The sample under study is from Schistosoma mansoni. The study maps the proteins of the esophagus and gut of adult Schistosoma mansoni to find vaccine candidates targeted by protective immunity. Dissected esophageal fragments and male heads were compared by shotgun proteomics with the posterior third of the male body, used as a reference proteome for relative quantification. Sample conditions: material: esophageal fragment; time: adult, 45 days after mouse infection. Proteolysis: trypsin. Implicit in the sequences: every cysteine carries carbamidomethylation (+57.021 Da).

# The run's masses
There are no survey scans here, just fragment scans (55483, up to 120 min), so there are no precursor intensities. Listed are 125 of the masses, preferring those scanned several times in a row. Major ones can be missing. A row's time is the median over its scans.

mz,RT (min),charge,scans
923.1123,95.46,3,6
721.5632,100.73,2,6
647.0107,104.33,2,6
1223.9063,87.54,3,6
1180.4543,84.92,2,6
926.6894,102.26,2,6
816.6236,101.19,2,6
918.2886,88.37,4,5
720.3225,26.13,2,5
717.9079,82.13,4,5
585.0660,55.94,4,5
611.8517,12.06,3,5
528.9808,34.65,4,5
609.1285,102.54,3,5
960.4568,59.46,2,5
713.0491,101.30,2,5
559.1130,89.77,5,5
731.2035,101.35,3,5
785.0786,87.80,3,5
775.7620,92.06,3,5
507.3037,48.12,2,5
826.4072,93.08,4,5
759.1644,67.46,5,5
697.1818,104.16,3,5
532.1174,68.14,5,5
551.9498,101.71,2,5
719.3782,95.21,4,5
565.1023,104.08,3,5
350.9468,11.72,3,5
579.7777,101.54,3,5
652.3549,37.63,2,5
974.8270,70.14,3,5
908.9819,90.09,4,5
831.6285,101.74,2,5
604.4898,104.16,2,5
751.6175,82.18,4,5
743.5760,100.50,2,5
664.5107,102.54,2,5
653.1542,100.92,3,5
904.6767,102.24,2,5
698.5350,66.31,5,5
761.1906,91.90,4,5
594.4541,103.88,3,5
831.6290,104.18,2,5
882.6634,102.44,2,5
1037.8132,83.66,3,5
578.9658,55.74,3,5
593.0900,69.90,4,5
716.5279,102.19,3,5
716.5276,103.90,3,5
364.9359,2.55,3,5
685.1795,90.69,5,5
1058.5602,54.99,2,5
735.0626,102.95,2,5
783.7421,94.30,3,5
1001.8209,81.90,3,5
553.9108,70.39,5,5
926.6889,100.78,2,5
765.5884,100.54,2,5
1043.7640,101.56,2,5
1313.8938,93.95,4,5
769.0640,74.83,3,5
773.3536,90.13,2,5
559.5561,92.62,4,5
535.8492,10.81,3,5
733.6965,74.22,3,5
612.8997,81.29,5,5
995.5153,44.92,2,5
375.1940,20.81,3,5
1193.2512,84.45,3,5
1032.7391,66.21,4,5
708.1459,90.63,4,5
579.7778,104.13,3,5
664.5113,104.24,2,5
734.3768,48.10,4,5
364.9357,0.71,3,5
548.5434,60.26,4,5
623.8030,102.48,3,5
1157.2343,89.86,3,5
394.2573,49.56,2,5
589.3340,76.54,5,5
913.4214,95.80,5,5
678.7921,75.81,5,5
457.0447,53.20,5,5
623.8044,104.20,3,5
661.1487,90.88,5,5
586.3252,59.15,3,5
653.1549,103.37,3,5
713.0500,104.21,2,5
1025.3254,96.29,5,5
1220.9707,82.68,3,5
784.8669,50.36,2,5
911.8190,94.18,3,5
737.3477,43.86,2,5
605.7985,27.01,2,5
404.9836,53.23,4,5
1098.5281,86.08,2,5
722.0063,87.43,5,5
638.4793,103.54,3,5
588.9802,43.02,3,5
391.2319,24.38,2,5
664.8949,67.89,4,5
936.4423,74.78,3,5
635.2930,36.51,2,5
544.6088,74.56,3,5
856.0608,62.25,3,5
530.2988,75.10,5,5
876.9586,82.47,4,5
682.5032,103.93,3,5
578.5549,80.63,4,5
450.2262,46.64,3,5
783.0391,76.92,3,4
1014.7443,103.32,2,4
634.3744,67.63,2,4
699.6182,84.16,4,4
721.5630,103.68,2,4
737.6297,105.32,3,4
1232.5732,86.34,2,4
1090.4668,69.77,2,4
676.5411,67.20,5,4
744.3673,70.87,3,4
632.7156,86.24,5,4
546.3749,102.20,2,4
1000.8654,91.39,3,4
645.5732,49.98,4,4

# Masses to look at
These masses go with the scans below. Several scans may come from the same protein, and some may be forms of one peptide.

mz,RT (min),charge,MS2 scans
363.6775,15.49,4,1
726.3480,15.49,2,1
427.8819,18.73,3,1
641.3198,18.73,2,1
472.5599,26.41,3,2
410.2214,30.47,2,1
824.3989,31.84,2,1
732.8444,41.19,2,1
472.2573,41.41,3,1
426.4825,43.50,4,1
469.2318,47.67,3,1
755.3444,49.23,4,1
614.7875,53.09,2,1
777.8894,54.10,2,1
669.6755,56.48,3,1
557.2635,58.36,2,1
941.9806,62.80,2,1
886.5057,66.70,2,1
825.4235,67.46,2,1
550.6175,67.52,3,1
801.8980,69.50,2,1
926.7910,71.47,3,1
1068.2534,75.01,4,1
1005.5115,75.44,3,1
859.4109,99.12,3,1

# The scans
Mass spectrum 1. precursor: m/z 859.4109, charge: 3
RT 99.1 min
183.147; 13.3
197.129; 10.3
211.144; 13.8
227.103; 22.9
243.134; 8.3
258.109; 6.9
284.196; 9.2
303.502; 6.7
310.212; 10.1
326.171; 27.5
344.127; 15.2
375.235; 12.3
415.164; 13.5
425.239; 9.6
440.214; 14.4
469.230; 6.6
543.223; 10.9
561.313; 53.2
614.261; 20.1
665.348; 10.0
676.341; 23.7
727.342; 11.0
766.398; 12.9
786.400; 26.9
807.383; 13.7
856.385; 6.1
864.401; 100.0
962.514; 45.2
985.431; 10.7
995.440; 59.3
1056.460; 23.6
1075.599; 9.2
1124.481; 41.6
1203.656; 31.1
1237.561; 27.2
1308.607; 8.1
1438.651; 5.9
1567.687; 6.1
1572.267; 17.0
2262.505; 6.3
Rank 1: GIIPMDAQALEEALEMGMDWSLR
Confidence: 90%
Source protein: RNA-splicing ligase RtcB homolog (A0A3Q0KHV1)
What each peak is: 864.40: y(7); 995.44: y(8); 561.31: y(4); 1124.48: y(9); 1237.56: y(10); 676.34: y(5); 614.26: PMDAQA internal; 344.13: PMD internal; 211.14: IP internal; 807.38: y(6); 415.16: PMDA internal; 183.15: IP-CO internal; 375.24: y(3); 543.22: PMDAQ internal; 284.20: b(3); 243.13: LE internal; 1308.61: y(11)
Probably co-isolated: TPVPIEEPVIQPLVAPVAGDIVLDAIPEVVSQQ [z=4] - 766.40: b(7); 786.40: y(7); 962.51: b(9); 1075.60: b(10); 1203.66: b(11)

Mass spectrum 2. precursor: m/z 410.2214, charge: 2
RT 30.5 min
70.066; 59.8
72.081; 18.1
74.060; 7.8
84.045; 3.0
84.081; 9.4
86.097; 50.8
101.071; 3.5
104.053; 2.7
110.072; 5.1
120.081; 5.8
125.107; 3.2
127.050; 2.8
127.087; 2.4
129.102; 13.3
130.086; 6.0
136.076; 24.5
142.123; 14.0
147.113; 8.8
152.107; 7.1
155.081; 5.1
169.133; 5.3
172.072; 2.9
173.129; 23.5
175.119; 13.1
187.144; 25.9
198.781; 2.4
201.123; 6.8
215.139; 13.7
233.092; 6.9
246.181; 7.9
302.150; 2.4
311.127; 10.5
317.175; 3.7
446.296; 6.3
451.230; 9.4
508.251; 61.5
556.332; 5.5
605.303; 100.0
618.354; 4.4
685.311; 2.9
Rank 1: LTPGFER
Confidence: 85%
Also possible: something unlisted (prob. 15%)
Source protein: DUF5736 domain-containing protein (A0A3Q0KQF3)
What each peak is: 605.30: y(5); 508.25: y(4); 70.07: immonium P; 86.10: immonium L/I; 187.14: a(2); 215.14: b(2); 175.12: y(1); 451.23: y(3); 74.06: immonium T; 120.08: immonium F; 155.08: PG internal; 84.05: immonium E-H2O; 302.15: PGF internal; 127.09: PG-CO internal

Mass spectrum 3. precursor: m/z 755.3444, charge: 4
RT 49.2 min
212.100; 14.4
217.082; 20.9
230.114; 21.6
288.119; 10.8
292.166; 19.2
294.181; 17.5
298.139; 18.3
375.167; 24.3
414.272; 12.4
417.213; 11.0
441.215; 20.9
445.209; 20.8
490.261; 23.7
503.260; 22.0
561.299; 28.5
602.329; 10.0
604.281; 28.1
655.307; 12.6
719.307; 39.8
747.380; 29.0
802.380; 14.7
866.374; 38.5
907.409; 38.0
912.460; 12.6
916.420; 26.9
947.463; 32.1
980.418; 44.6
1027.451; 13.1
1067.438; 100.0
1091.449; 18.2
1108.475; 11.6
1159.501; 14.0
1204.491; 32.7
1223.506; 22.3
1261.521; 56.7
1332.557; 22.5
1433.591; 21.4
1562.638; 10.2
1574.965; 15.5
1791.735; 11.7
Rank 1: ESVFYKPNYVTQETAGHCCWASVER
Confidence: 99%
Source protein: DUF5736 domain-containing protein (A0A3Q0KQF3)
What each peak is: 1067.44: y(8); 1261.52: y(10); 907.41: y(7); 1204.49: y(9); 947.46: b(8)-H2O; 747.38: y(6); 561.30: y(5); 375.17: PNY internal; 490.26: y(4); 1332.56: y(11); 503.26: YKPN internal; 230.11: TQ internal; 1433.59: y(12); 217.08: b(2); 445.21: b(4)-H2O; 292.17: YK internal; 298.14: b(3)-H2O; 1027.45: y(17)^2; 417.21: b(7)-H2O^2; 1562.64: y(13)

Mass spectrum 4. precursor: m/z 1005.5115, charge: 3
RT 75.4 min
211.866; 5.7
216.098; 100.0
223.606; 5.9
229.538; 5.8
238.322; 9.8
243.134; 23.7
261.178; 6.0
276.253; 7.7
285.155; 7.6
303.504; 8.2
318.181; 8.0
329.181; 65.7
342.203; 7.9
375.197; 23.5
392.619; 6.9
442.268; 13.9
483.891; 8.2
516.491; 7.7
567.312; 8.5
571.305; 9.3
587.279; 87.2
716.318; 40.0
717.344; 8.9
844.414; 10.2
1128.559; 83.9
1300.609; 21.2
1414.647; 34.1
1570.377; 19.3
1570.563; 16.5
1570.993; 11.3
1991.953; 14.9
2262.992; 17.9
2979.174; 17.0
Rank 1: SQLLEVLEQYNGLLNGDGNIKEPDEAR
Confidence: 90%
Source protein: Epidermal growth factor receptor substrate 15-like 1 (A0A3Q0KST7)
What each peak is: 216.10: b(2); 587.28: y(5); 1128.56: y(10); 329.18: b(3); 716.32: y(6); 1414.65: y(13); 243.13: LE internal; 375.20: y(3); 1300.61: y(12); 442.27: b(4); 844.41: y(7); 571.31: b(5); 342.20: LEV internal; 285.16: NGL internal

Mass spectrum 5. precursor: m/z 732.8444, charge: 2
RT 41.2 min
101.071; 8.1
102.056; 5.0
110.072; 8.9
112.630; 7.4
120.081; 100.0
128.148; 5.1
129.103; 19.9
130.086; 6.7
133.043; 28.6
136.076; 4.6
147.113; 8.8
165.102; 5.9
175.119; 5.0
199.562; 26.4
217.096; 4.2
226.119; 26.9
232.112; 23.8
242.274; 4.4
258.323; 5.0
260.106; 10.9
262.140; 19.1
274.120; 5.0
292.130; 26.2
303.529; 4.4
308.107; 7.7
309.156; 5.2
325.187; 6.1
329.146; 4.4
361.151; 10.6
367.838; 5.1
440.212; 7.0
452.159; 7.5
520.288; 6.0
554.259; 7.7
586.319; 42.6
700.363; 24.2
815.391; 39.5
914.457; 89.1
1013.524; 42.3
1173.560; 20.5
Rank 1: SGFCVVDNPQVDK
Confidence: 99%
Source protein: Iron-sulfur cluster assembly 2 homolog, mitochondrial (G4V933)
What each peak is: 120.08: immonium F; 914.46: y(8); 586.32: y(5); 1013.52: y(9); 815.39: y(7); 133.04: immonium C(cam); 226.12: PQ internal; 292.13: b(3); 700.36: y(6); 232.11: CV-CO internal; 1173.56: y(10); 129.10: y(1)-H2O; 262.14: y(2); 260.11: CV internal; 147.11: y(1); 101.07: immonium Q; 308.11: FC internal; 452.16: b(4); 440.21: PQVD internal; 130.09: y(1)-NH3; 325.19: PQV internal; 274.12: b(3)-H2O; 329.15: VDN internal

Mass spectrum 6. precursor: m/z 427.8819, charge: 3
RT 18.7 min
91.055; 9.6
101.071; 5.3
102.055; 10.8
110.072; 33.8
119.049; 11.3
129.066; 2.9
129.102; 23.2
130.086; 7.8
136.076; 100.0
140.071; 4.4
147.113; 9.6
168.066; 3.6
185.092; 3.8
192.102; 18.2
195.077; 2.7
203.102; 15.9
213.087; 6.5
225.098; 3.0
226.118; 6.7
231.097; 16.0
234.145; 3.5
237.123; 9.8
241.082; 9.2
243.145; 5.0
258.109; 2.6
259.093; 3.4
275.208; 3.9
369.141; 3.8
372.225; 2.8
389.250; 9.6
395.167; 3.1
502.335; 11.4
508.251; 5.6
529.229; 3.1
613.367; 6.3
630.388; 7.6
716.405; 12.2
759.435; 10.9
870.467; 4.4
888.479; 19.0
Rank 1: TEYEQEVKQK
Confidence: 98%
Source protein: FAM184 domain-containing protein (A0A5K4FDM1)
What each peak is: 136.08: immonium Y; 129.10: y(1)-H2O; 888.48: y(7); 231.10: b(2); 203.10: a(2); 502.34: y(4); 759.44: y(6); 102.06: immonium E; 147.11: y(1); 130.09: y(1)-NH3; 213.09: b(2)-H2O; 613.37: y(5)-H2O; 101.07: immonium Q; 870.47: y(7)-H2O; 258.11: EQ internal

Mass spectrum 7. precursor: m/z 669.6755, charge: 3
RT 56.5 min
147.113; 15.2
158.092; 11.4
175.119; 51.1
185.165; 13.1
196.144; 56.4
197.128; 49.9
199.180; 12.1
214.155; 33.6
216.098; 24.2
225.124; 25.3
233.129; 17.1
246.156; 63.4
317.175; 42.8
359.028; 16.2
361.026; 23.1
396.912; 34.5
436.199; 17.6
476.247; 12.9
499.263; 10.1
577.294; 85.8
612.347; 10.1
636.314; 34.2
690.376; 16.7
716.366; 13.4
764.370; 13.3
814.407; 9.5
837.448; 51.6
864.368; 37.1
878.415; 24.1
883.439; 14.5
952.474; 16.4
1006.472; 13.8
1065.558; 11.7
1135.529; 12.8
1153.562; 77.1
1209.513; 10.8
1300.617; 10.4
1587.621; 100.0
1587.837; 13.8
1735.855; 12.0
Rank 1: QLDSDINRLDFITTEAR
Confidence: 99%
Source protein: Transmembrane gtpase mfn (Mitofusin 1) (Fzo homolog), putative (G4LUE8)
What each peak is: 577.29: y(5); 246.16: y(2); 837.45: y(7); 175.12: y(1); 214.16: a(2); 225.12: b(2)-NH3; 690.38: y(6); 952.47: y(8); 883.44: y(15)^2; 476.25: y(4); 1065.56: y(9); 158.09: y(1)-NH3; 1300.62: b(11)-NH3; 499.26: DINR internal

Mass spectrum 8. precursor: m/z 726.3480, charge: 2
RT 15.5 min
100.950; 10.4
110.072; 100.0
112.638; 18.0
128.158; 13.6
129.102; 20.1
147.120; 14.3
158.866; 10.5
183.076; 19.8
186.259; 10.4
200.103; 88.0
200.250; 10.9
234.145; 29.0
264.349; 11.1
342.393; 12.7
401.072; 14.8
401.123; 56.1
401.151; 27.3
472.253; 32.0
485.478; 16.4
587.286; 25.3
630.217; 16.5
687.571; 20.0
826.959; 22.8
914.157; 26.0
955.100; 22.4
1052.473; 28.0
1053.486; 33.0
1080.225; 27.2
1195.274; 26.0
Rank 1: AQLSHNDVDTHSK
Confidence: 90%
Source protein: Putative faf1 protein (A0A5K4EGY1)
What each peak is: 110.07: immonium H; 200.10: b(2); 1053.49: y(9) M+1; 472.25: y(4); 234.15: y(2); 1052.47: y(9); 129.10: y(1)-H2O; 183.08: b(2)-NH3

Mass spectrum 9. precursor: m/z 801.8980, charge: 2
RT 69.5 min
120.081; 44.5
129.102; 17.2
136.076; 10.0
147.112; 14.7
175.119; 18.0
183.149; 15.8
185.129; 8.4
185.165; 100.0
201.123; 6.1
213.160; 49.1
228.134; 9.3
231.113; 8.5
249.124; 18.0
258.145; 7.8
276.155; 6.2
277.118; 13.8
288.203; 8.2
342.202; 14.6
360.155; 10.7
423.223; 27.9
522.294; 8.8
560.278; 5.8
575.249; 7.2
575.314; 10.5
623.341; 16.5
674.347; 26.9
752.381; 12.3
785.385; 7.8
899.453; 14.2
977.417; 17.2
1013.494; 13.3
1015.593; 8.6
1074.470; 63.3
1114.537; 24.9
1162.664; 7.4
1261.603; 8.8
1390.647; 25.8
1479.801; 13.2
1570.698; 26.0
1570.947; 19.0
Rank 1: LVEFTNFETVFEK
Confidence: 90%
Source protein: Transmembrane gtpase mfn (Mitofusin 1) (Fzo homolog), putative (G4LUE8)
What each peak is: 185.17: a(2); 213.16: b(2); 120.08: immonium F; 423.22: y(3); 1390.65: y(11); 1114.54: y(9); 249.12: FT internal; 129.10: y(1)-H2O; 623.34: y(5); 147.11: y(1); 342.20: b(3); 899.45: y(7); 277.12: EF internal; 1013.49: y(8); 752.38: y(6); 522.29: y(4); 1261.60: y(10); 231.11: FT-H2O internal; 258.15: y(2)-H2O; 276.16: y(2); 201.12: TV internal

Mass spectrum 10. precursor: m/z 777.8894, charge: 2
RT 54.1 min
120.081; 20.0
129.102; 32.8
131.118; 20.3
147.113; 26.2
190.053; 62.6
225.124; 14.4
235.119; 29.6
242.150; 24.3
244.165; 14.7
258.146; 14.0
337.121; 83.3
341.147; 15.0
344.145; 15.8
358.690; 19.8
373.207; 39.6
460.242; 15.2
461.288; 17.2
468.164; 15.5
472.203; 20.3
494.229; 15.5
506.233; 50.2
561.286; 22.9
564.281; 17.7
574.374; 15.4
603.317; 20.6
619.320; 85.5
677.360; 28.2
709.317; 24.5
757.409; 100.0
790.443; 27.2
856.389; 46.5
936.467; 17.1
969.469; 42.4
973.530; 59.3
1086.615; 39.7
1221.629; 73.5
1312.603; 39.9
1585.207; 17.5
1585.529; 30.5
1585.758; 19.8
Rank 1: IQDDILFSQSMEK at M+1
Confidence: 90%
Source protein: Enhancer of mRNA-decapping protein 4 (A0A3Q0KRM3)
What each peak is: 856.39: y(7); 969.47: y(8); 1312.60: y(11); 129.10: y(1)-H2O; 147.11: y(1); 709.32: y(6); 242.15: b(2); 472.20: b(4); 120.08: immonium F; 344.15: DDI internal; 494.23: y(4); 225.12: b(2)-NH3; 258.15: y(2)-H2O

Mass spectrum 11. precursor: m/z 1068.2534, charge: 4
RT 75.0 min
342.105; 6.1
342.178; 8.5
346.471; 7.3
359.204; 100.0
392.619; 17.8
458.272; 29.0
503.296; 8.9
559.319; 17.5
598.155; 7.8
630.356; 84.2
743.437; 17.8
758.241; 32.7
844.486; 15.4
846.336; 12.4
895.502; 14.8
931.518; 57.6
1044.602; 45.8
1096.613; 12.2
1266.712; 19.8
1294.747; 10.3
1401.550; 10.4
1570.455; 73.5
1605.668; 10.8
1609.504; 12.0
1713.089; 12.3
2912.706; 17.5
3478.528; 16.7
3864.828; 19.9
Rank 1: AVDDNSNFPTSVHPANFEGDFTNFNNSSSLLSTLATVPSR
Confidence: 60%
Also possible: something unlisted (prob. 40%)
Source protein: Epidermal growth factor receptor substrate 15-like 1 (A0A3Q0KST7), if the peptide is right
What each peak is: 359.20: y(3); 630.36: y(6); 931.52: y(9); 1044.60: y(10); 458.27: y(4); 743.44: y(7); 559.32: y(5); 844.49: y(8); 342.18: y(3)-NH3

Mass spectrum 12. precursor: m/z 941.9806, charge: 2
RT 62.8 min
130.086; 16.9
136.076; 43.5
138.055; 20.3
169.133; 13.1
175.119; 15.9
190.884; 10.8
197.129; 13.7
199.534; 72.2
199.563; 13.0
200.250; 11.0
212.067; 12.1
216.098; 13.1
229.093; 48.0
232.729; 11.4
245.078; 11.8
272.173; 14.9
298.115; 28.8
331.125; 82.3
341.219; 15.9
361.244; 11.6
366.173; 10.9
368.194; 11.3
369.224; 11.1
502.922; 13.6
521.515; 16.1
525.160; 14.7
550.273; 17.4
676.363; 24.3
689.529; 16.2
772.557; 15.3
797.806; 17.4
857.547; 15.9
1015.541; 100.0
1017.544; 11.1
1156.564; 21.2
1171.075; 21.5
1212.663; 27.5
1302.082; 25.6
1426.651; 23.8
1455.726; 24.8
Rank 1: NNSLNEPVPLEWELTK
Confidence: 90%
Source protein: Enhancer of mRNA-decapping protein 4 (A0A3Q0KRM3)
What each peak is: 1015.54: y(8); 229.09: b(2); 298.12: b(3)-H2O; 676.36: y(5); 130.09: y(1)-NH3; 212.07: b(2)-NH3; 361.24: y(3)

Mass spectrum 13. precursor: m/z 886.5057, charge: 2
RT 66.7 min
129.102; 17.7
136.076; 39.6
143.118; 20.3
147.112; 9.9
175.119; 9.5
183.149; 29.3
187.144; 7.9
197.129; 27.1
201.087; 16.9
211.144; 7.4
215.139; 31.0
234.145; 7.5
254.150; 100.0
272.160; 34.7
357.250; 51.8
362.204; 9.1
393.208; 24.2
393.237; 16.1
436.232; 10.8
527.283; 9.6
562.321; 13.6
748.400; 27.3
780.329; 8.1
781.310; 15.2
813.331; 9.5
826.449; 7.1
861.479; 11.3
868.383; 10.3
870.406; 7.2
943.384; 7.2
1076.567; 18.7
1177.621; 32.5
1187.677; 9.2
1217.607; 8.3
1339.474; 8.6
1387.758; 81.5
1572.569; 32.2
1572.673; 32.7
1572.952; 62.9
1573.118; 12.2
Rank 1: ITGIPITSQLWSIQSK
Confidence: 99%
Source protein: Putative faf1 protein (A0A5K4EGY1)
What each peak is: 254.15: b(3)-H2O; 1387.76: y(12); 272.16: b(3); 1177.62: y(10); 215.14: b(2); 183.15: IP-CO internal; 748.40: y(6); 197.13: b(2)-H2O; 1076.57: y(9); 129.10: y(1)-H2O; 562.32: y(5); 861.48: y(7); 147.11: y(1); 527.28: PITSQ internal; 362.20: y(3); 187.14: a(2); 234.15: y(2); 211.14: IP internal

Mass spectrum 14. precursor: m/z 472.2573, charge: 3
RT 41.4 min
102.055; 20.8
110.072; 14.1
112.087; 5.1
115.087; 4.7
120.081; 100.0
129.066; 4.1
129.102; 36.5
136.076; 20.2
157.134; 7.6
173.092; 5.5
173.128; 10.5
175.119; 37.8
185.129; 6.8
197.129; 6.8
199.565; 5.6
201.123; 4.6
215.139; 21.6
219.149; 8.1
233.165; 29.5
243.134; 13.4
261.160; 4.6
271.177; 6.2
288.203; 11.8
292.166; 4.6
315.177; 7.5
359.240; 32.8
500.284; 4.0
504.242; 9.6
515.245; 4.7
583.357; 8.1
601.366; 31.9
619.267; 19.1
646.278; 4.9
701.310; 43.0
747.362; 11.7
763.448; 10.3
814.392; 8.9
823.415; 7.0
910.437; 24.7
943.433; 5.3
Rank 1: KQEEADLELALR
Confidence: 99%
Source protein: Epidermal growth factor receptor substrate 15-like 1 (A0A3Q0KST7)
What each peak is: 120.08: b(2)-H2O^2; 701.31: b(6); 175.12: y(1); 359.24: y(3); 601.37: y(5); 215.14: LE-CO internal; 102.06: immonium E; 243.13: LE internal; 288.20: y(2); 814.39: b(7); 583.36: y(5)-H2O; 157.13: LA-CO internal; 185.13: LA internal; 271.18: y(2)-NH3; 943.43: b(8); 112.09: immonium R-NH3; 515.25: b(4)

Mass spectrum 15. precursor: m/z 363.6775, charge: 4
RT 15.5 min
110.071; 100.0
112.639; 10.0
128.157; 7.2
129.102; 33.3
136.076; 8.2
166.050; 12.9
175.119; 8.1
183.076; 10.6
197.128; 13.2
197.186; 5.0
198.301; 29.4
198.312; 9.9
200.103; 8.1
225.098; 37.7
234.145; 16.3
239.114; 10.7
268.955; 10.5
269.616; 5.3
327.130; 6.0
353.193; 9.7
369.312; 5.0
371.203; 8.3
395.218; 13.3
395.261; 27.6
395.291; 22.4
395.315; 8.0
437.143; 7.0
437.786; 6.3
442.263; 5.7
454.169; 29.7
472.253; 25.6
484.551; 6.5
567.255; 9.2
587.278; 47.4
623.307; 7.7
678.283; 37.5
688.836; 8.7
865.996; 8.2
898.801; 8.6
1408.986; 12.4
The same neutral mass as scan 8, at another charge and at about the same time. Shared peaks include scan 8's b(2), y(2) and y(4).
Rank 1: AQLSHNDVDTHSK
Confidence: 90%
Source protein: Putative faf1 protein (A0A5K4EGY1)
What each peak is: 110.07: immonium H; 587.28: y(5); 129.10: y(1)-H2O; 454.17: SHND internal; 472.25: y(4); 234.15: y(2); 183.08: b(2)-NH3; 353.19: y(3)-H2O; 371.20: y(3); 200.10: b(2)

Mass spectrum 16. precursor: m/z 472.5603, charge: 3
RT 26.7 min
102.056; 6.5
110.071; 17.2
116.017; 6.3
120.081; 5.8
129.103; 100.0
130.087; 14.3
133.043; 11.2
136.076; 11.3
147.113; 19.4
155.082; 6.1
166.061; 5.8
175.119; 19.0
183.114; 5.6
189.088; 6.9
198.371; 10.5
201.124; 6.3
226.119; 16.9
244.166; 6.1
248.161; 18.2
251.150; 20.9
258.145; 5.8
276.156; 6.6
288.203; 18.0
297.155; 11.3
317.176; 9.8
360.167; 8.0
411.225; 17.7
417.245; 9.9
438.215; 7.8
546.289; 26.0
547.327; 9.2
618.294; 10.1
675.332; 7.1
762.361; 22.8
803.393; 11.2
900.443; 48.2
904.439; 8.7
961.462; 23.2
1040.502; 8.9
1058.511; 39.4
Rank 1: KICTDCNIYTK
Confidence: 90%
Source protein: P25 alpha-related (G4LUA3)
What each peak is: 129.10: y(1)-H2O; 147.11: y(1); 248.16: y(2); 411.23: y(3); 130.09: y(1)-NH3; 136.08: immonium Y; 133.04: immonium C(cam); 618.29: b(5)
Probably co-isolated: IDKPGAASEEELR [z=3] - 175.12: y(1); 288.20: y(2); 417.25: y(3); 546.29: y(4); 675.33: y(5); 762.36: y(6); 904.44: y(8); 961.46: y(9); 1058.51: y(10)

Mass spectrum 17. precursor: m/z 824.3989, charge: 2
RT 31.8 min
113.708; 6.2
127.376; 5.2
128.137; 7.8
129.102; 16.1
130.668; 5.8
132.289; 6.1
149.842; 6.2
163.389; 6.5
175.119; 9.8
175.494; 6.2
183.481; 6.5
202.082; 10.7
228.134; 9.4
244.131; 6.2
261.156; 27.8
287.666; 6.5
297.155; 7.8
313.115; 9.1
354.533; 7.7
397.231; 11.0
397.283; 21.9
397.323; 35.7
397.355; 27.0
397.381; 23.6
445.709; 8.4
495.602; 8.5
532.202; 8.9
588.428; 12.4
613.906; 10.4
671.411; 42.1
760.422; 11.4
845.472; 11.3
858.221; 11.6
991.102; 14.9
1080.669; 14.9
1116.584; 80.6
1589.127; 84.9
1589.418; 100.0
Rank 1: DSQNSPSSSSPSLINK
Confidence: 85%
Also possible: something unlisted (prob. 15%)
Source protein: Epidermal growth factor receptor substrate 15-like 1 (A0A3Q0KST7)
What each peak is: 1116.58: y(11); 671.41: y(6); 261.16: y(2); 129.10: y(1)-H2O; 845.47: y(8); 313.12: b(3)-H2O; 532.20: b(5); 244.13: y(2)-NH3

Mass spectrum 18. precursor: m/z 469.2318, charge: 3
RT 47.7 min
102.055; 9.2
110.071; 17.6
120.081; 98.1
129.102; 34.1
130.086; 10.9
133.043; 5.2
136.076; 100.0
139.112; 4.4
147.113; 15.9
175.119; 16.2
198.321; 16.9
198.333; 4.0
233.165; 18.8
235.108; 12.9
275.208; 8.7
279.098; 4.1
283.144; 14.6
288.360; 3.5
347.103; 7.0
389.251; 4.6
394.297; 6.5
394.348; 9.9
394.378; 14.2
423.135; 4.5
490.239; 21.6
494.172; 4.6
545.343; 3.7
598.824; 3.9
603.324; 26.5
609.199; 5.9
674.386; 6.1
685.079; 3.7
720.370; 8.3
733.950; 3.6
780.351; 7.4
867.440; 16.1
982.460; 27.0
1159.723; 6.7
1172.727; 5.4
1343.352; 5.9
Rank 1: IFYDFCDAVKK
Confidence: 99%
Source protein: P25 alpha-related (G4LUA3)
What each peak is: 136.08: immonium Y; 120.08: immonium F; 129.10: y(1)-H2O; 982.46: y(8); 233.17: a(2); 867.44: y(7); 147.11: y(1); 130.09: y(1)-NH3; 275.21: y(2); 720.37: y(6); 347.10: CDA internal; 133.04: immonium C(cam); 494.17: FCDA internal; 423.14: DFC internal; 279.10: YD internal

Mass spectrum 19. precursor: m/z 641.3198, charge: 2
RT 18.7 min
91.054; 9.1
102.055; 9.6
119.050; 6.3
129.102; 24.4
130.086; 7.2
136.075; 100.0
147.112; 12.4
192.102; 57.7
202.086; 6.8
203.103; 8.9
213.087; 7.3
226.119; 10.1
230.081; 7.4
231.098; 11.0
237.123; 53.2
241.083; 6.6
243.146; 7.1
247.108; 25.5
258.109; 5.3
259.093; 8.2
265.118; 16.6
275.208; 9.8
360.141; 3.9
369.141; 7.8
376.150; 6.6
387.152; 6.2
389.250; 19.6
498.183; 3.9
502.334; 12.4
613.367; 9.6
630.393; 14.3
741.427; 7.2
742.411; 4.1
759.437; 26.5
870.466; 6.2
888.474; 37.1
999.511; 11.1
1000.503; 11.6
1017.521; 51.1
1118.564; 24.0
The same neutral mass as scan 6, at another charge and at about the same time. The peaks in common include that scan's b(2), y(1), y(4), y(6) and y(7).
Rank 1: TEYEQEVKQK
Confidence: 98%
Source protein: FAM184 domain-containing protein (A0A5K4FDM1)
What each peak is: 136.08: immonium Y; 888.47: y(7); 759.44: y(6); 129.10: y(1)-H2O; 147.11: y(1); 502.33: y(4); 231.10: b(2); 102.06: immonium E; 613.37: y(5)-H2O; 203.10: a(2); 369.14: EQE-H2O internal; 213.09: b(2)-H2O; 130.09: y(1)-NH3; 741.43: y(6)-H2O; 376.15: b(3)-H2O; 870.47: y(7)-H2O; 387.15: EQE internal; 742.41: y(6)-NH3

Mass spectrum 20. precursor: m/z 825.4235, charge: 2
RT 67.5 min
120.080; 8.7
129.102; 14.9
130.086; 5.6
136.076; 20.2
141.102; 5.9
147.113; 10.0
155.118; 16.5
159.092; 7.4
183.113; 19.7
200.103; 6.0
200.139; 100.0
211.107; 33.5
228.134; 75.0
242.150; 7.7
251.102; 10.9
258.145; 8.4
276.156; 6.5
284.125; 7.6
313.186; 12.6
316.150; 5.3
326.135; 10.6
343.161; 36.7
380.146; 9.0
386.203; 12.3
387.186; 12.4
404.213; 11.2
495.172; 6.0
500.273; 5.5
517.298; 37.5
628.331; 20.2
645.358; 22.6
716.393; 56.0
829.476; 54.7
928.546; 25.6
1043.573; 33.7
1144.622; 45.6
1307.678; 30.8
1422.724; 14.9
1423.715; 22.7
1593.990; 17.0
Rank 1: NLDYTDVLAQLQEK
Confidence: 99%
Source protein: RNA-splicing ligase RtcB homolog (A0A3Q0KHV1)
What each peak is: 200.14: a(2); 228.13: b(2); 716.39: y(6); 829.48: y(7); 1144.62: y(10); 517.30: y(4); 343.16: b(3); 1043.57: y(9); 211.11: b(2)-NH3; 1307.68: y(11); 928.55: y(8); 645.36: y(5); 628.33: y(5)-NH3; 136.08: immonium Y; 129.10: y(1)-H2O; 313.19: LAQ internal; 387.19: y(3)-NH3; 386.20: y(3)-H2O; 404.21: y(3); 326.14: b(3)-NH3; 147.11: y(1); 380.15: DYT internal; 258.15: y(2)-H2O; 242.15: QL internal; 276.16: y(2); 200.10: AQ internal; 495.17: DYTD internal; 130.09: y(1)-NH3; 500.27: y(4)-NH3; 316.15: TDV internal

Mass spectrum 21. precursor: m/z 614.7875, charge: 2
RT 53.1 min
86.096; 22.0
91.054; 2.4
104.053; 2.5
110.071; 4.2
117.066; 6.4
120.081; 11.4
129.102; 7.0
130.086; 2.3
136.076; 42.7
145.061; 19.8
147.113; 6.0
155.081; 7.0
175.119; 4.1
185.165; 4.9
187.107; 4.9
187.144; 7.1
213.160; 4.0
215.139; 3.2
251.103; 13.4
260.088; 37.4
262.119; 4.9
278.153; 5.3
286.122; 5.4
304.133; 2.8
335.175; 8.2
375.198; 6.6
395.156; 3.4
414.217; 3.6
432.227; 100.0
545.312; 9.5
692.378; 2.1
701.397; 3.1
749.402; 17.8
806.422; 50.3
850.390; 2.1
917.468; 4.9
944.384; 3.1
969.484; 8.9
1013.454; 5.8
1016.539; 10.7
Rank 1: SGDYGGFLPGMK
Confidence: 99%
Source protein: RNA-splicing ligase RtcB homolog (A0A3Q0KHV1)
What each peak is: 432.23: y(4); 806.42: y(8); 136.08: immonium Y; 260.09: b(3); 86.10: immonium L/I; 145.06: b(2); 749.40: y(7); 120.08: immonium F; 545.31: y(5); 969.48: y(9); 335.18: y(3); 129.10: y(1)-H2O; 155.08: PG internal; 117.07: a(2); 147.11: y(1); 286.12: PGM internal; 278.15: y(2); 262.12: GGF internal; 414.22: y(4)-H2O; 104.05: immonium M; 130.09: y(1)-NH3; 692.38: y(6)

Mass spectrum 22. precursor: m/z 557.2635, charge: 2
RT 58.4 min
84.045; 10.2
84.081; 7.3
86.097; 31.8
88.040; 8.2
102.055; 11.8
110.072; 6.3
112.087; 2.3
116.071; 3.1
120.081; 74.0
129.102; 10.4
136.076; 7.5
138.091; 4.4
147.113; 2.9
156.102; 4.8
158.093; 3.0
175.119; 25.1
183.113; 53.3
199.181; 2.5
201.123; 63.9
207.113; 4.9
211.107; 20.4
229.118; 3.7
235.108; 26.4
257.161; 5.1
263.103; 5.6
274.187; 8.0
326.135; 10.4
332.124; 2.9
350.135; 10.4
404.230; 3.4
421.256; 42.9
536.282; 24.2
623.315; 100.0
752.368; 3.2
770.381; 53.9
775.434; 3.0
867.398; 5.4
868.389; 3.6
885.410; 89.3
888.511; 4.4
Rank 1: EVDFSDFVR
Confidence: 99%
Source protein: P25 alpha-related (G4LUA3)
What each peak is: 623.32: y(5); 885.41: y(7); 120.08: immonium F; 201.12: a(2); 770.38: y(6); 421.26: y(3); 235.11: FS internal; 175.12: y(1); 536.28: y(4); 211.11: b(2)-H2O; 102.06: a(1); 350.14: DFS internal; 326.14: b(3)-H2O; 84.05: immonium E-H2O; 88.04: immonium D; 274.19: y(2); 263.10: DF internal; 867.40: y(7)-H2O; 257.16: y(2)-NH3; 207.11: FS-CO internal; 229.12: b(2); 868.39: y(7)-NH3; 404.23: y(3)-NH3; 752.37: y(6)-H2O; 158.09: y(1)-NH3; 332.12: DFS-H2O internal; 112.09: immonium R-NH3

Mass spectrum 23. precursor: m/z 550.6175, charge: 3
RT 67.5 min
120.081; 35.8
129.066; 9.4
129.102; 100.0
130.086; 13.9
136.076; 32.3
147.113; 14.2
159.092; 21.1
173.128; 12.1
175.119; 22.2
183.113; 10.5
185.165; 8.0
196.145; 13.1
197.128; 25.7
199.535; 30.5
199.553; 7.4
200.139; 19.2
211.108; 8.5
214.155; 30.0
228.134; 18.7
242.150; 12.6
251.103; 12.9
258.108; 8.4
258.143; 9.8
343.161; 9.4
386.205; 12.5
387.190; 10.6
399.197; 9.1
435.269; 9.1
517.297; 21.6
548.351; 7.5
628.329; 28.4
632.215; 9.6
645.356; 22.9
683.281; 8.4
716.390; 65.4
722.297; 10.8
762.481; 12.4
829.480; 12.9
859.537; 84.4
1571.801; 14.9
Same neutral mass as scan 20, at another charge and at about the same time. Shared peaks include scan 20's b(2), b(3), y(1), y(4), y(5), y(6) and y(7).
Rank 1: NLDYTDVLAQLQEK
Confidence: 99%
Source protein: RNA-splicing ligase RtcB homolog (A0A3Q0KHV1)
What each peak is: 129.10: y(1)-H2O; 716.39: y(6); 136.08: immonium Y; 628.33: y(5)-NH3; 645.36: y(5); 517.30: y(4); 200.14: a(2); 228.13: b(2); 147.11: y(1); 130.09: y(1)-NH3; 829.48: y(7); 386.21: y(3)-H2O; 722.30: b(6); 387.19: y(3)-NH3; 258.14: y(2)-H2O; 343.16: b(3); 211.11: b(2)-NH3

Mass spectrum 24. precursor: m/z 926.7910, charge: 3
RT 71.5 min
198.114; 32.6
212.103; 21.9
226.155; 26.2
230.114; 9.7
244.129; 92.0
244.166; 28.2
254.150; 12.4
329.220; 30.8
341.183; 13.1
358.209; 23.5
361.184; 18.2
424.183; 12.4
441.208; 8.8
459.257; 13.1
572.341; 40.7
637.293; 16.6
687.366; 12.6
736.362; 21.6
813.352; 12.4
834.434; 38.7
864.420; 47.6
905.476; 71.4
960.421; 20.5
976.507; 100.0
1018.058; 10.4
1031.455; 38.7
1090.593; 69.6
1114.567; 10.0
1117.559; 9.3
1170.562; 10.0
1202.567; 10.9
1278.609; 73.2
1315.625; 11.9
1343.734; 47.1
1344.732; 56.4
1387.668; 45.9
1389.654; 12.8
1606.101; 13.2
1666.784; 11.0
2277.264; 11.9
Rank 1: SVGLPDVHSGYGFAIGNMAAFDLTNPK
Confidence: 90%
Source protein: RNA-splicing ligase RtcB homolog (A0A3Q0KHV1)
What each peak is: 976.51: y(9); 244.13: b(3); 1278.61: y(12); 905.48: y(8); 1387.67: b(14); 572.34: y(5); 834.43: y(7); 244.17: y(2); 226.16: y(2)-H2O; 358.21: y(3); 212.10: NP internal; 459.26: y(4); 341.18: y(3)-NH3; 687.37: y(6); 1202.57: b(24)-NH3^2

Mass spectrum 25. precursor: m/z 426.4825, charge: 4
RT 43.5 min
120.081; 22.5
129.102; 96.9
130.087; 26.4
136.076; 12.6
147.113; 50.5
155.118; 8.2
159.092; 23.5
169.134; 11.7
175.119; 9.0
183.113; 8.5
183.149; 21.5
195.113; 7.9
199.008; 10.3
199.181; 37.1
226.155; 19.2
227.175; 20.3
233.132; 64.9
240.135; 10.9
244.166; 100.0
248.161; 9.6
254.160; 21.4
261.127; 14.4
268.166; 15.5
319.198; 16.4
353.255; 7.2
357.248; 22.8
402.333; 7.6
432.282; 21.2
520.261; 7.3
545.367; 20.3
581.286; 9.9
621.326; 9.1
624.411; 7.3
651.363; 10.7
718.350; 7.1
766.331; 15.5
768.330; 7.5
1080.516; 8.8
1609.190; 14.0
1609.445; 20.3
Rank 1: GCLHLHSTGVGNILPK
Confidence: 90%
Source protein: DUF5736 domain-containing protein (A0A3Q0KQF3)
What each peak is: 244.17: y(2); 129.10: y(1)-H2O; 147.11: y(1); 130.09: y(1)-NH3; 357.25: y(3); 226.16: y(2)-H2O; 581.29: b(5); 718.35: b(6)

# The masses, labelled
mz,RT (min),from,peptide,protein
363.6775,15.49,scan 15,AQLSHNDVDTHSK,Putative faf1 protein (A0A5K4EGY1)
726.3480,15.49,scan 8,AQLSHNDVDTHSK,Putative faf1 protein (A0A5K4EGY1)
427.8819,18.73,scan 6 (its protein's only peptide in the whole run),TEYEQEVKQK,FAM184 domain-containing protein (A0A5K4FDM1) (rests on one peptide)
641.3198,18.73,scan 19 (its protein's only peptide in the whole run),TEYEQEVKQK,FAM184 domain-containing protein (A0A5K4FDM1) (rests on one peptide)
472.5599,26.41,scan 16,KICTDCNIYTK,P25 alpha-related (G4LUA3)
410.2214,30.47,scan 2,LTPGFER,DUF5736 domain-containing protein (A0A3Q0KQF3)
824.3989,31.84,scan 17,DSQNSPSSSSPSLINK,Epidermal growth factor receptor substrate 15-like 1 (A0A3Q0KST7)
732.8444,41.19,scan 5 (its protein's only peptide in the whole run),SGFCVVDNPQVDK,"Iron-sulfur cluster assembly 2 homolog, mitochondrial (G4V933) (rests on one peptide)"
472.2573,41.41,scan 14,KQEEADLELALR,Epidermal growth factor receptor substrate 15-like 1 (A0A3Q0KST7)
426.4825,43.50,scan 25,GCLHLHSTGVGNILPK,DUF5736 domain-containing protein (A0A3Q0KQF3)
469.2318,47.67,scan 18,IFYDFCDAVKK,P25 alpha-related (G4LUA3)
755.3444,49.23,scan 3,ESVFYKPNYVTQETAGHCCWASVER,DUF5736 domain-containing protein (A0A3Q0KQF3)
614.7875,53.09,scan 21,SGDYGGFLPGMK,RNA-splicing ligase RtcB homolog (A0A3Q0KHV1)
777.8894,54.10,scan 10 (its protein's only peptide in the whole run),IQDDILFSQSMEK at M+1,Enhancer of mRNA-decapping protein 4 (A0A3Q0KRM3) (rests on one peptide)
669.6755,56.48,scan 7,QLDSDINRLDFITTEAR,"Transmembrane gtpase mfn (Mitofusin 1) (Fzo homolog), putative (G4LUE8)"
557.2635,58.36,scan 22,EVDFSDFVR,P25 alpha-related (G4LUA3)
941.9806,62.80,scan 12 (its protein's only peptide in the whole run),NNSLNEPVPLEWELTK,Enhancer of mRNA-decapping protein 4 (A0A3Q0KRM3) (rests on one peptide)
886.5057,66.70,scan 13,ITGIPITSQLWSIQSK,Putative faf1 protein (A0A5K4EGY1)
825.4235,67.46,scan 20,NLDYTDVLAQLQEK,RNA-splicing ligase RtcB homolog (A0A3Q0KHV1)
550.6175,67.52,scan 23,NLDYTDVLAQLQEK,RNA-splicing ligase RtcB homolog (A0A3Q0KHV1)
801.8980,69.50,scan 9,LVEFTNFETVFEK,"Transmembrane gtpase mfn (Mitofusin 1) (Fzo homolog), putative (G4LUE8)"
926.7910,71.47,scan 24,SVGLPDVHSGYGFAIGNMAAFDLTNPK,RNA-splicing ligase RtcB homolog (A0A3Q0KHV1)
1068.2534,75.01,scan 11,AVDDNSNFPTSVHPANFEGDFTNFNNSSSLLSTLATVPSR (uncertain),"Epidermal growth factor receptor substrate 15-like 1 (A0A3Q0KST7), if the peptide is right"
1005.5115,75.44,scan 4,SQLLEVLEQYNGLLNGDGNIKEPDEAR,Epidermal growth factor receptor substrate 15-like 1 (A0A3Q0KST7)
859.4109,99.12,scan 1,GIIPMDAQALEEALEMGMDWSLR,RNA-splicing ligase RtcB homolog (A0A3Q0KHV1)

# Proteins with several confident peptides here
- Scans 1, 20, 21, 23 and 24: 4 peptides of RNA-splicing ligase RtcB homolog (A0A3Q0KHV1). These scans cover residues 56-67, 82-108, 159-181 and 442-455 of its 505 residues.
- Scans 2, 3 and 25: 3 peptides of DUF5736 domain-containing protein (A0A3Q0KQF3). These scans cover residues 175-190, 280-286 and 296-320 of its 486 residues.
- Scans 4, 14 and 17: 3 peptides of Epidermal growth factor receptor substrate 15-like 1 (A0A3Q0KST7). These scans cover residues 464-490, 818-833 and 873-884 of its 894 residues. Scan 11 may belong here too.
- Scans 7 and 9: 2 peptides of Transmembrane gtpase mfn (Mitofusin 1) (Fzo homolog), putative (G4LUE8). These scans cover residues 360-372 and 729-745 of its 774 residues.
- Scans 8, 13 and 15: 2 peptides of Putative faf1 protein (A0A5K4EGY1). These scans cover residues 336-351 and 455-467 of its 991 residues.
- Scans 10 and 12: 2 peptides of Enhancer of mRNA-decapping protein 4 (A0A3Q0KRM3). These scans cover residues 162-177 and 375-387 of its 684 residues.
- Scans 16, 18 and 22: 3 peptides of P25 alpha-related (G4LUA3). These scans cover residues 7-17, 29-39 and 60-68 of its 173 residues.